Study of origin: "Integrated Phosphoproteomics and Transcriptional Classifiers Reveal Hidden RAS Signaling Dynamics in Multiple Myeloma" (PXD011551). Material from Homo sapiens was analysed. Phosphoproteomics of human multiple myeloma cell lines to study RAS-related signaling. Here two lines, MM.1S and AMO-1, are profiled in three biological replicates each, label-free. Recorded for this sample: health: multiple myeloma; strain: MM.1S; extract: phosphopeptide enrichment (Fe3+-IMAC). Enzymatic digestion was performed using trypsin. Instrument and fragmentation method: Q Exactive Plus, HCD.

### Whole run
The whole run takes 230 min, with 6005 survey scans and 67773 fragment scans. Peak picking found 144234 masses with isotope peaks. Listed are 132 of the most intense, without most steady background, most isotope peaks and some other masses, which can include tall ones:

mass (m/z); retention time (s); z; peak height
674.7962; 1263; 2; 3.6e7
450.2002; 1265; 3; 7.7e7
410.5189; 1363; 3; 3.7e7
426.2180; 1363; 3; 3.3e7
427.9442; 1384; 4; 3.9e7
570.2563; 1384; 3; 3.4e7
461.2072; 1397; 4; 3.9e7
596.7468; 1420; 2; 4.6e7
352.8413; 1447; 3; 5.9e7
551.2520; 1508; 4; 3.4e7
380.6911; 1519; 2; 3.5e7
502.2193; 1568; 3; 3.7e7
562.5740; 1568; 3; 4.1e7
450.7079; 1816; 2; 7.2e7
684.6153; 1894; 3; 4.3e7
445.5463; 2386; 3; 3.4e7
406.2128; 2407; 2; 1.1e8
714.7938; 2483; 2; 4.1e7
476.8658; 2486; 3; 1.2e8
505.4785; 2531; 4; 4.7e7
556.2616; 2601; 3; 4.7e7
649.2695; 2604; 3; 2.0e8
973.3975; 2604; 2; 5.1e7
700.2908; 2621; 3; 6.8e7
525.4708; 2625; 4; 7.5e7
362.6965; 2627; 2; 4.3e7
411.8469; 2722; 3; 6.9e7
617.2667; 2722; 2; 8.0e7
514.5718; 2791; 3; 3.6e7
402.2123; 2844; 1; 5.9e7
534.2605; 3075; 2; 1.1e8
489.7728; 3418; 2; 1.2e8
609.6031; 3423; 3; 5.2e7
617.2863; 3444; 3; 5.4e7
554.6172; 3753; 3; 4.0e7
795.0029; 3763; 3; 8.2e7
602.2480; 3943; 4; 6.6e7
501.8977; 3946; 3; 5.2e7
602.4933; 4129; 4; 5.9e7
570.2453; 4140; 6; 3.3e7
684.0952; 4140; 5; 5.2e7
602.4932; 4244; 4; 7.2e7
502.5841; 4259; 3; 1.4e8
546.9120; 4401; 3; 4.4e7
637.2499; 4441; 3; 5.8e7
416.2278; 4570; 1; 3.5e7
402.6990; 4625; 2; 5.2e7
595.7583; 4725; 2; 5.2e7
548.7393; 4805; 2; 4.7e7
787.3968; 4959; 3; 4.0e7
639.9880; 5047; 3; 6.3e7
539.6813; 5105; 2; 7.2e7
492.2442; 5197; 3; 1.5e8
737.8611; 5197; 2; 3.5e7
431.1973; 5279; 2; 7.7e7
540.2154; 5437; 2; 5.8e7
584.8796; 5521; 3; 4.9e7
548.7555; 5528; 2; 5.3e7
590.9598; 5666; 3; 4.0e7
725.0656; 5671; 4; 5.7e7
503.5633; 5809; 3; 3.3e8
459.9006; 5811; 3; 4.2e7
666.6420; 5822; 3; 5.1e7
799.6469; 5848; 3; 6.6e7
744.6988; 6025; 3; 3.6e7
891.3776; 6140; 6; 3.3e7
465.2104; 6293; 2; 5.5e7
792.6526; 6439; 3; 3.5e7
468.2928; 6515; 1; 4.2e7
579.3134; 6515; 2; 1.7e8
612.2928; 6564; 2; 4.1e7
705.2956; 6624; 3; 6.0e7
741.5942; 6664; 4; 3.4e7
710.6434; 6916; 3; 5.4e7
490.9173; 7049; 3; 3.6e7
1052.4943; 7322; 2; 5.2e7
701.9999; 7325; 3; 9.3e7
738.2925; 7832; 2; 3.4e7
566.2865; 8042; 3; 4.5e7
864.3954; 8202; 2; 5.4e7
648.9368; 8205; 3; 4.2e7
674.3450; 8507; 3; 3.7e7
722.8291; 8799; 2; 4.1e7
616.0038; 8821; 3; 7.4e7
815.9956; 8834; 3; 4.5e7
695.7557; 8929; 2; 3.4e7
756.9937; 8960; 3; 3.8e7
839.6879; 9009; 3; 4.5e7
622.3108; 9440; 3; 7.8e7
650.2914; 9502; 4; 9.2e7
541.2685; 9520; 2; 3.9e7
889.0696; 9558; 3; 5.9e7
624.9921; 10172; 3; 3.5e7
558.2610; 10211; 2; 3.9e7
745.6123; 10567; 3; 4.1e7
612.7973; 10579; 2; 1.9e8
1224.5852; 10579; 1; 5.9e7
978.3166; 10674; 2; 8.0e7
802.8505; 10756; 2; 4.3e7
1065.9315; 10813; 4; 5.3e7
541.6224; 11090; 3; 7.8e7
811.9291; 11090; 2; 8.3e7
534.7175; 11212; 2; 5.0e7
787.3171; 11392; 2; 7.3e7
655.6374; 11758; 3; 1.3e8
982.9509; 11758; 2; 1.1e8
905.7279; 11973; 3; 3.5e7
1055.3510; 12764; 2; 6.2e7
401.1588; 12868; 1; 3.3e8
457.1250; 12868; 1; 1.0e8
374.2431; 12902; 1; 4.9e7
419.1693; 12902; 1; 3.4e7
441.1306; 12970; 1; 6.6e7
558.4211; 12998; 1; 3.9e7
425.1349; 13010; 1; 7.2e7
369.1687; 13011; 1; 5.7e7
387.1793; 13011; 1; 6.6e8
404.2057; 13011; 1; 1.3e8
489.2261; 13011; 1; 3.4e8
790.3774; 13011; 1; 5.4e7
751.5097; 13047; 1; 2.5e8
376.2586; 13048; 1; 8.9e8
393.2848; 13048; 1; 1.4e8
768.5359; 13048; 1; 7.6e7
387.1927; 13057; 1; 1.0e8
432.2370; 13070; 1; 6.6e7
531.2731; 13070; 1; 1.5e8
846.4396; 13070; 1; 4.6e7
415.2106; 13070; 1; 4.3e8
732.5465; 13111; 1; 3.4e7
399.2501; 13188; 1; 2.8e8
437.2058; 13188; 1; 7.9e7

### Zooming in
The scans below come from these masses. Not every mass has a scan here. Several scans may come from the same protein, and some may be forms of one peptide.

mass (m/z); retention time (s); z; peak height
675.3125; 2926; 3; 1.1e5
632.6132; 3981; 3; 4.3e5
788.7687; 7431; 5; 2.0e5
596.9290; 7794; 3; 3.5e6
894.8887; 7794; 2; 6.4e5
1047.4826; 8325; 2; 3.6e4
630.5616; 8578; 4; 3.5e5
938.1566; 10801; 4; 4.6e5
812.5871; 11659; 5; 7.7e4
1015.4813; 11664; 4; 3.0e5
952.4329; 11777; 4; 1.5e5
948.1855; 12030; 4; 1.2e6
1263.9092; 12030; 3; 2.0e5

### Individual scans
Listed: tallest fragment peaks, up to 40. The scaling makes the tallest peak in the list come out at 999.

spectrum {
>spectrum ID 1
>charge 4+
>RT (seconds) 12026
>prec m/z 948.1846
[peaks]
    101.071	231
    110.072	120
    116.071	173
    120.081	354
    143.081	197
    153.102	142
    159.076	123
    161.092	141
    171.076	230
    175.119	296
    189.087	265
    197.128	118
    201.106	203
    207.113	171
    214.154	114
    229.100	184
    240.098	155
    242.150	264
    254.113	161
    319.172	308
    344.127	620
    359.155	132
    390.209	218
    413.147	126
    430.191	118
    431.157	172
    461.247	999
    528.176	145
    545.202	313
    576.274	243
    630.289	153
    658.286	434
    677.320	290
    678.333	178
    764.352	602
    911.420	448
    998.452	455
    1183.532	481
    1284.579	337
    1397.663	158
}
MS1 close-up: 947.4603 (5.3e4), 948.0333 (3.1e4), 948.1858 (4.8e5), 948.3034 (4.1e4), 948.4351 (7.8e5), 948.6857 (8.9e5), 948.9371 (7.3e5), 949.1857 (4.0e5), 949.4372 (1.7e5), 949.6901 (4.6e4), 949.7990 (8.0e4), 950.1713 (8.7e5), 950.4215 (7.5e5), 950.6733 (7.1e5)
Marked peaks: y1 = 175.119, y3 = 319.172, y4 = 390.209, y5 = 461.247, y6 = 576.274, y7 = 677.320, y8 = 764.352, y9 = 911.420, y10 = 998.452, y12 = 1183.532, y13 = 1284.579, y14 = 1397.663, b2 = 189.087, b2-18 = 171.076, b4-98 = 359.155, a2 = 161.092, int. AA = 143.081, int. TG = 159.076, int. PM-28 = 201.106, int. IQ-28 = 214.154, int. PM = 229.100, int. IQ = 242.150, int. PMD = 344.127, int. DSNL = 430.191, int. PMDS = 431.157, int. PMDSN = 545.202, int. PMDSNL = 658.286, imm Q = 101.071, imm H = 110.072, imm F = 120.081
Call: STST[Phospho]PNVHMVSTTAPMDSNLIQLTGQSFSTDAAGSR (long shot); STSTPNVHMVS[Phospho]TTAPMDSNLIQLTGQSFSTDAAGSR (long shot); STS[Phospho]TPNVHMVSTTAPMDSNLIQLTGQSFSTDAAGSR (long shot); STSTPNVHMVSTT[Phospho]APMDSNLIQLTGQSFSTDAAGSR (long shot)
Positional isomers that this scan does not fully resolve.

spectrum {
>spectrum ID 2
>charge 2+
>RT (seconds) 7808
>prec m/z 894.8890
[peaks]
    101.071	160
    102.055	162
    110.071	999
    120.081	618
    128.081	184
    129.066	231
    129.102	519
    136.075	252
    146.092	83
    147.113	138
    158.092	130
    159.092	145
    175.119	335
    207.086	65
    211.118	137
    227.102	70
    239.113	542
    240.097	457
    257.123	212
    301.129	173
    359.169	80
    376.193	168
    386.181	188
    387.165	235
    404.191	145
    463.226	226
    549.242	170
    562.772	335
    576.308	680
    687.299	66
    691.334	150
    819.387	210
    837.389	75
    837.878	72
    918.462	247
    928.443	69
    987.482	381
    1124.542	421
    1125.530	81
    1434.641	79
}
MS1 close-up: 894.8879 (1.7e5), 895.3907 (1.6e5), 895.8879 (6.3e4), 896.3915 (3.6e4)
Marked peaks: y1 = 175.119, y4 = 376.193, y5 = 463.226, y6 = 576.308, y7 = 691.334, y8 = 819.387, y9 = 918.462, b2 = 257.123, b3 = 404.191, y1-17 = 158.092, y4-17 = 359.169, y10-98 = 987.482, y11-98 = 1124.542, y11-98^2 = 562.772, b2-18 = 239.113, b2-17 = 240.097, b3-18 = 386.181, b3-17 = 387.165, b4-18 = 549.242, a1 = 101.071, int. YH = 301.129, imm H = 110.071, imm F = 120.081, imm Y = 136.075
Call: QQFYHS[Phospho]VQDLSGGSR (near certain)

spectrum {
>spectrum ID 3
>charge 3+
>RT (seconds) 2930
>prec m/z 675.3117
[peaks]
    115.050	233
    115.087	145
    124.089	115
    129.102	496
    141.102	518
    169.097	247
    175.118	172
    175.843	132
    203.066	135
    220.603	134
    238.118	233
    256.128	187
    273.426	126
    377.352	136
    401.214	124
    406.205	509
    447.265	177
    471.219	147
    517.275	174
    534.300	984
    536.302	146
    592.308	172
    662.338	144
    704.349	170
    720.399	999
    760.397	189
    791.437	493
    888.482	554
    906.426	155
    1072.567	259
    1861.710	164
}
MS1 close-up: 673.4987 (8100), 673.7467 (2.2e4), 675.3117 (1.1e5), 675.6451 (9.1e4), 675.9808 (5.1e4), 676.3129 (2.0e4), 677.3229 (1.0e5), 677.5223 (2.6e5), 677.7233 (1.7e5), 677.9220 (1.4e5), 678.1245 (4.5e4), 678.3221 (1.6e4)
Marked peaks: y4 = 447.265, y5 = 534.300, y7 = 720.399, y8 = 791.437, y9 = 888.482, y11 = 1072.567, b2 = 115.050, y1-18 = 129.102, y5-17 = 517.275, int. PA-28 = 141.102, int. PA = 169.097, int. SD = 203.066, int. GTP-18 = 238.118, int. GTP = 256.128
Call: GGSDGTPRGS[Phospho]PSPASVSSGRK (toss-up); GGS[Phospho]DGTPRGSPSPASVSSGRK (long shot); GGSDGT[Phospho]PRGSPSPASVSSGRK (long shot)
Positional isomers that this scan does not fully resolve.

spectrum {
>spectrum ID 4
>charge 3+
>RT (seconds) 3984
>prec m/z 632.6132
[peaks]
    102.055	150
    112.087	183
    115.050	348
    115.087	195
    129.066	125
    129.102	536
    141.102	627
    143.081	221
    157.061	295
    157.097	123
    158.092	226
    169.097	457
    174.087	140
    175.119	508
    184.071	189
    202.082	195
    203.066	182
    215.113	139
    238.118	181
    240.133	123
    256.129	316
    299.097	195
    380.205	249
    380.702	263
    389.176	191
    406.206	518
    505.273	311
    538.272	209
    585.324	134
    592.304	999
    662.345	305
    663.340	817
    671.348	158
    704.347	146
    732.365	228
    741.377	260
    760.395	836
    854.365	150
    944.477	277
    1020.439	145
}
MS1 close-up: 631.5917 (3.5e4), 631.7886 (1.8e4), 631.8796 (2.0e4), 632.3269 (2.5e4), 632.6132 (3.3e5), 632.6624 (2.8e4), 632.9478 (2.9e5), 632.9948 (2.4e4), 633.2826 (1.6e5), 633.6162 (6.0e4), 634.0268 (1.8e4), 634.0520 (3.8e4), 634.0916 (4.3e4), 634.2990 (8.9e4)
Marked peaks: y1 = 175.119, y4 = 406.206, y5 = 505.273, y6 = 592.304, y7 = 663.340, y8 = 760.395, y8^2 = 380.702, y10 = 944.477, b2 = 115.050, b3 = 202.082, y1-17 = 158.092, y2-17 = 215.113, y4-17 = 389.176, y14-98^2 = 662.345, y16-98^2 = 741.377, b3-18 = 184.071, b4-18 = 299.097, a3 = 174.087, int. PA-28 = 141.102, int. PA = 169.097, int. SD = 203.066, int. GTP-18 = 238.118, int. GTP = 256.129, imm R-17 = 112.087
Call: GGSDGTPRGS[Phospho]PSPASVSSGR (toss-up); GGSDGT[Phospho]PRGSPSPASVSSGR (toss-up)
Positional isomers that this scan does not fully resolve.

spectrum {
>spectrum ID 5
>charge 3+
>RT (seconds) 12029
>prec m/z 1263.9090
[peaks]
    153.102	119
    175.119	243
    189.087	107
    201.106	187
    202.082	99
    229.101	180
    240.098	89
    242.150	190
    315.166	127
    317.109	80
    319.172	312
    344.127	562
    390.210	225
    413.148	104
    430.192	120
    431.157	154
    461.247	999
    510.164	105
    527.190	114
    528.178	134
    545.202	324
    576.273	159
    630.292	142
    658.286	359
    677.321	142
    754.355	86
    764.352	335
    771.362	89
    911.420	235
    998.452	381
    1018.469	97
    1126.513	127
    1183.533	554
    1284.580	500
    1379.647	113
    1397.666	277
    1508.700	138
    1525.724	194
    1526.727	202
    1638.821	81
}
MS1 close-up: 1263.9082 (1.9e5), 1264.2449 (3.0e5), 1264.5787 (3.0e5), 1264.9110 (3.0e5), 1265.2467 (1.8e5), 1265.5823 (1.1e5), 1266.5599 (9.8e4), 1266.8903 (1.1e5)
Marked peaks: y1 = 175.119, y3 = 319.172, y4 = 390.210, y5 = 461.247, y6 = 576.273, y7 = 677.321, y8 = 764.352, y9 = 911.420, y10 = 998.452, y11 = 1126.513, y12 = 1183.533, y13 = 1284.580, y14 = 1397.666, y15 = 1525.724, y16 = 1638.821, b2 = 189.087, y14-18 = 1379.647, y15-17 = 1508.700, y15-18^2 = 754.355, int. PM-28 = 201.106, int. SN = 202.082, int. PM = 229.101, int. IQ = 242.150, int. SNL = 315.166, int. DSN = 317.109, int. PMD = 344.127, int. DSNL = 430.192, int. PMDS = 431.157, int. PMDSN = 545.202, int. PMDSNL = 658.286, y15 iso1 = 1526.727
Call: STST[Phospho]PNVHMVSTTAPMDSNLIQLTGQSFSTDAAGSR (toss-up); STS[Phospho]TPNVHMVSTTAPMDSNLIQLTGQSFSTDAAGSR (long shot); STSTPNVHMVS[Phospho]TTAPMDSNLIQLTGQSFSTDAAGSR (long shot); STSTPNVHMVSTT[Phospho]APMDSNLIQLTGQSFSTDAAGSR (long shot)
Positional isomers that this scan does not fully resolve.

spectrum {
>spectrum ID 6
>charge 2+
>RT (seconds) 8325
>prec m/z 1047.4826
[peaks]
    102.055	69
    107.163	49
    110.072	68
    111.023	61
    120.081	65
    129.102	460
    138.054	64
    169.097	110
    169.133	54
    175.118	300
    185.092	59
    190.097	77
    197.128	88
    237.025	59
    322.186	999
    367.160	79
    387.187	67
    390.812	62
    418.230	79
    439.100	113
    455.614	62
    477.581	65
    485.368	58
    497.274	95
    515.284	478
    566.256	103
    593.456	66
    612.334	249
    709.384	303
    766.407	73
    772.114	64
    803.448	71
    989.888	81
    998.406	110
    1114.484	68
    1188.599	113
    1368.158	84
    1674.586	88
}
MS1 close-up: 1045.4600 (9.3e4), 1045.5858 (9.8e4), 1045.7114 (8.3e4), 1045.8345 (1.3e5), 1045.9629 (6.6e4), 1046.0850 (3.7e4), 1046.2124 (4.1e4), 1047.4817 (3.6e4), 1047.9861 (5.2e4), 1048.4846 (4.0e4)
Marked peaks: y4 = 418.230, y5 = 515.284, y6 = 612.334, y7 = 709.384, y8 = 766.407, y12 = 1188.599, b2 = 197.128, y1-18 = 129.102, y5-18 = 497.274, a2 = 169.133, imm E = 102.055
Call: VPASETS[Phospho]PGPPPMGPPPPSSK (likely); VPASET[Phospho]SPGPPPMGPPPPSSK (long shot); VPAS[Phospho]ETSPGPPPMGPPPPSSK (long shot)
Positional isomers that this scan does not fully resolve.

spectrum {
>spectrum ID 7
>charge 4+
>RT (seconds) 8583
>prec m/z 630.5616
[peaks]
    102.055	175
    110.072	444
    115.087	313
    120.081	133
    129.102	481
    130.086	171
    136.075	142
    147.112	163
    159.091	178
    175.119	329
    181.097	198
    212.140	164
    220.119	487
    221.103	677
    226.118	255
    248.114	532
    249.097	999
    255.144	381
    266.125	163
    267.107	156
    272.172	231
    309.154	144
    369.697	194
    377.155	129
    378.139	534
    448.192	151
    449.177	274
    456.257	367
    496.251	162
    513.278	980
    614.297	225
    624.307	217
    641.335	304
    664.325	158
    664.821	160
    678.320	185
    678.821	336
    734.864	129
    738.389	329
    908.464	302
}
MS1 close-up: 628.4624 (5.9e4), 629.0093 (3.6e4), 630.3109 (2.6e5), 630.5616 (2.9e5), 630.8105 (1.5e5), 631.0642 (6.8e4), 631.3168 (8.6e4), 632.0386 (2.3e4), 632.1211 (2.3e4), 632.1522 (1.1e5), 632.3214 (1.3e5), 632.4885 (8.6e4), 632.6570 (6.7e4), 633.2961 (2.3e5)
Marked peaks: y1 = 175.119, y2 = 272.172, y4 = 456.257, y5 = 513.278, y6 = 641.335, y7 = 738.389, y7^2 = 369.697, b2 = 266.125, y2-17 = 255.144, y4-17^2 = 220.119, y5-17 = 496.251, y6-17 = 624.307, b2-18 = 248.114, b2-17 = 249.097, b3-18 = 377.155, b3-17 = 378.139, b4-18 = 448.192, b4-17 = 449.177, b12-98^2 = 678.320, b13-98^2 = 734.864, int. PQ = 226.118, int. HE = 267.107, imm E = 102.055, imm H = 110.072, b12-98^2 iso1 = 678.821
Call: QHEAPS[Phospho]NRPLNELLTPQGPSPR via the M+1 peak (likely); QHEAPSNRPLNELLT[Phospho]PQGPSPR via the M+1 peak (long shot)
Positional isomers that this scan does not fully resolve.

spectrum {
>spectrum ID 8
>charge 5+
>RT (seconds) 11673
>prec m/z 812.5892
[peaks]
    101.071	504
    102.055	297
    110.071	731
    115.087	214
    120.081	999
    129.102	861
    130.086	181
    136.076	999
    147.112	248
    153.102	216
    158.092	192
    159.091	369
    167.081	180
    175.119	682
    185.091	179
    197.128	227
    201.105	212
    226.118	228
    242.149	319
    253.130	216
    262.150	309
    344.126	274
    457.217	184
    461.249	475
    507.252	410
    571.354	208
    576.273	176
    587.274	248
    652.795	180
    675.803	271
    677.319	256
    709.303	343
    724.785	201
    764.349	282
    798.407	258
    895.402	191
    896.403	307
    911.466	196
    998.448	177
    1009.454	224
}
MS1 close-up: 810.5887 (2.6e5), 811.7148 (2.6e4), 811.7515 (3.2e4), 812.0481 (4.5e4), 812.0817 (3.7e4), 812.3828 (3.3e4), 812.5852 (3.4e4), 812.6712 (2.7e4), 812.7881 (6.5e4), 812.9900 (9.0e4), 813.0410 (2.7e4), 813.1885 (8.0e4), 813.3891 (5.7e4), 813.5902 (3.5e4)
Marked peaks: y1 = 175.119, y2 = 262.150, y5 = 461.249, y6 = 576.273, y7 = 677.319, y8 = 764.349, y10 = 998.448, b10^2 = 587.274, b11^2 = 652.795, y1-17 = 158.092, int. PMD = 344.126, imm Q = 101.071, imm H = 110.071, imm F = 120.081
Call: IRSTST[Phospho]PNVHMVSTTAPMDSNLIQLTGQSFSTDAAGSR (long shot); IRSTS[Phospho]TPNVHMVSTTAPMDSNLIQLTGQSFSTDAAGSR (long shot); IRS[Phospho]TSTPNVHMVSTTAPMDSNLIQLTGQSFSTDAAGSR (long shot); IRST[Phospho]STPNVHMVSTTAPMDSNLIQLTGQSFSTDAAGSR (long shot)
Positional isomers that this scan does not fully resolve.

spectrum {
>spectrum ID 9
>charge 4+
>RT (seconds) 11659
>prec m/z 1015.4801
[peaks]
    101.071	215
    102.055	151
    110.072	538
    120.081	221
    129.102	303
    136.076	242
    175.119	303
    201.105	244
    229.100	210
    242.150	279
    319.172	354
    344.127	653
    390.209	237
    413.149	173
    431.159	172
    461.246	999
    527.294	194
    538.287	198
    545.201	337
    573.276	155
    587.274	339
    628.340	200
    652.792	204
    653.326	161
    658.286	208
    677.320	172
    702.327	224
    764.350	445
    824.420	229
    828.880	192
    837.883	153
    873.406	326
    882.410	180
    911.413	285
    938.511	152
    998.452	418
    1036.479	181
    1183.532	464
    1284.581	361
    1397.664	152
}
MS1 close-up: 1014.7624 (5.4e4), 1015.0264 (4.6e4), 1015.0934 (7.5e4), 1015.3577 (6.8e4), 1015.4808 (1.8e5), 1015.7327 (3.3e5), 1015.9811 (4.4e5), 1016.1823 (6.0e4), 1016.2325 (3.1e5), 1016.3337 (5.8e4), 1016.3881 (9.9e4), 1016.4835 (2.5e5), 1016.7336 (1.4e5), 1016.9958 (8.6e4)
Marked peaks: y1 = 175.119, y3 = 319.172, y4 = 390.209, y5 = 461.246, y7 = 677.320, y8 = 764.350, y9 = 911.413, y10 = 998.452, y12 = 1183.532, y13 = 1284.581, y14 = 1397.664, b9 = 1036.479, b10^2 = 587.274, b11^2 = 652.792, b12^2 = 702.327, b16^2 = 882.410, b5-18 = 527.294, b6-98 = 628.340, b9-98 = 938.511, b10-98^2 = 538.287, b15-18^2 = 837.883, b16-18^2 = 873.406, int. PM-28 = 201.105, int. PM = 229.100, int. IQ = 242.150, int. PMD = 344.127, int. PMDS = 431.159, int. PMDSN = 545.201, int. PMDSNL = 658.286, imm Q = 101.071, imm H = 110.072, imm F = 120.081
Call: IRSTST[Phospho]PNVHMVSTTAPMDSNLIQLTGQSFSTDAAGSR (long shot); IRSTS[Phospho]TPNVHMVSTTAPMDSNLIQLTGQSFSTDAAGSR (long shot); IRS[Phospho]TSTPNVHMVSTTAPMDSNLIQLTGQSFSTDAAGSR (long shot); IRST[Phospho]STPNVHMVSTTAPMDSNLIQLTGQSFSTDAAGSR (long shot)
Positional isomers that this scan does not fully resolve.

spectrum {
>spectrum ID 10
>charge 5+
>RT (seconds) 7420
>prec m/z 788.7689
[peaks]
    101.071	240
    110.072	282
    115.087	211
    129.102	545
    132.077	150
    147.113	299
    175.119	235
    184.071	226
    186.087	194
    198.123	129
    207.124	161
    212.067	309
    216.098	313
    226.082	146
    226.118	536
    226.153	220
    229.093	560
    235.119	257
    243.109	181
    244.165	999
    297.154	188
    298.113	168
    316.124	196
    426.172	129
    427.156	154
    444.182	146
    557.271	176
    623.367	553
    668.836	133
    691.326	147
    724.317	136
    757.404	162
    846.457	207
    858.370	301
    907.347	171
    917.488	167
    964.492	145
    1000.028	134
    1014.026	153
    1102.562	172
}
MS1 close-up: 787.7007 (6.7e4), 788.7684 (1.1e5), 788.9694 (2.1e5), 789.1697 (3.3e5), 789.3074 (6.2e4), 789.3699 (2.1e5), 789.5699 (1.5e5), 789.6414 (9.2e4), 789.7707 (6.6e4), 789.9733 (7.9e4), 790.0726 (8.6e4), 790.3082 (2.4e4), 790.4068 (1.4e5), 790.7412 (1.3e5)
Marked peaks: y1 = 175.119, y5 = 623.367, b2 = 229.093, b3 = 316.124, b4 = 444.182, b5 = 557.271, y8-98 = 846.457, y9-98 = 917.488, y11-98 = 1102.562, y13-98^2 = 668.836, b2-17 = 212.067, b3-18 = 298.113, b4-18 = 426.172, b4-17 = 427.156, int. ASG = 216.098, int. AGP = 226.118, int. PQA = 297.154, imm Q = 101.071, imm H = 110.072
Call: NNSQIASGQNQPQAAAGSHQLSMGQPHNAAGPS[Phospho]PHTLR (very likely)

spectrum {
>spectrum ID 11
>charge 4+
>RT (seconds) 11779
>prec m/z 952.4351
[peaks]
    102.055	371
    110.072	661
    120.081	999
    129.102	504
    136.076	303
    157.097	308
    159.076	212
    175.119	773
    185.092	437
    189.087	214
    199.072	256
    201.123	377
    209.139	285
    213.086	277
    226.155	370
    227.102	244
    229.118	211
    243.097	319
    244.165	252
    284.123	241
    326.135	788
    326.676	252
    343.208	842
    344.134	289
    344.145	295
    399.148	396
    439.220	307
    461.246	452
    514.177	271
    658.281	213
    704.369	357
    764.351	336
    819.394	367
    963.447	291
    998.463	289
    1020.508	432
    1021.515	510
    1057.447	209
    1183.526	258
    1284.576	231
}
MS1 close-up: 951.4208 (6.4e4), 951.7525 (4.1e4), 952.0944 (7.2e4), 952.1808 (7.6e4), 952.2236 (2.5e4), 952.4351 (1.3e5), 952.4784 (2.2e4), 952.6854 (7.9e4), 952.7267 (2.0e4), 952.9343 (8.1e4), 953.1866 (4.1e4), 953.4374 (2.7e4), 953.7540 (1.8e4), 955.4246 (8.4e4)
Marked peaks: y1 = 175.119, y5 = 461.246, y8 = 764.351, y10 = 998.463, y12 = 1183.526, y13 = 1284.576, b2 = 189.087, int. PMDSNL = 658.281, imm H = 110.072, imm F = 120.081
Call: STST[Phospho]PNVHM[Oxidation]VSTTAPMDSNLIQLTGQSFSTDAAGSR via the M+1 peak (long shot); STSTPNVHM[Oxidation]VS[Phospho]TTAPMDSNLIQLTGQSFSTDAAGSR via the M+1 peak (long shot); STS[Phospho]TPNVHM[Oxidation]VSTTAPMDSNLIQLTGQSFSTDAAGSR via the M+1 peak (long shot)
Positional isomers that this scan does not fully resolve.

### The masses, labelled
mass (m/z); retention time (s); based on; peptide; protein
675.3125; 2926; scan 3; GGSDGTPRGS[Phospho]PSPASVSSGRK (site uncertain); ARAF
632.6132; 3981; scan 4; GGSDGTPRGS[Phospho]PSPASVSSGR (site uncertain); ARAF
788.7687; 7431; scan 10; NNSQIASGQNQPQAAAGSHQLSMGQPHNAAGPS[Phospho]PHTLR; ARHGAP17
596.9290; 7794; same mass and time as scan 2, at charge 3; QQFYHS[Phospho]VQDLSGGSR; ARAF
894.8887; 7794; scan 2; QQFYHS[Phospho]VQDLSGGSR; ARAF
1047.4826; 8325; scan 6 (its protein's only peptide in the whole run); VPASETS[Phospho]PGPPPMGPPPPSSK (site uncertain); SRA1 (rests on one peptide)
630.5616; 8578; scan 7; QHEAPS[Phospho]NRPLNELLTPQGPSPR via the M+1 peak (site uncertain); ARAF
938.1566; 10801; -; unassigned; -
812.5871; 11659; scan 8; IRSTST[Phospho]PNVHMVSTTAPMDSNLIQLTGQSFSTDAAGSR (only a guess); ARAF, if the peptide is right
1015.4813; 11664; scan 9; IRSTST[Phospho]PNVHMVSTTAPMDSNLIQLTGQSFSTDAAGSR (site uncertain); ARAF
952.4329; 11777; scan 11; STST[Phospho]PNVHM[Oxidation]VSTTAPMDSNLIQLTGQSFSTDAAGSR via the M+1 peak (only a guess); ARAF, if the peptide is right
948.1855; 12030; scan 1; STST[Phospho]PNVHMVSTTAPMDSNLIQLTGQSFSTDAAGSR (only a guess); ARAF, if the peptide is right
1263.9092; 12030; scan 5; STST[Phospho]PNVHMVSTTAPMDSNLIQLTGQSFSTDAAGSR (only a guess); ARAF, if the peptide is right

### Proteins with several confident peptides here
- Scans 2, 3, 4, 7 and 9: 5 peptides of Serine/threonine-protein kinase A-Raf (ARAF, P10398). These scans cover residues 152-188 and 210-268 of its 606 residues. Scans 1, 5, 8 and 11 may belong here too.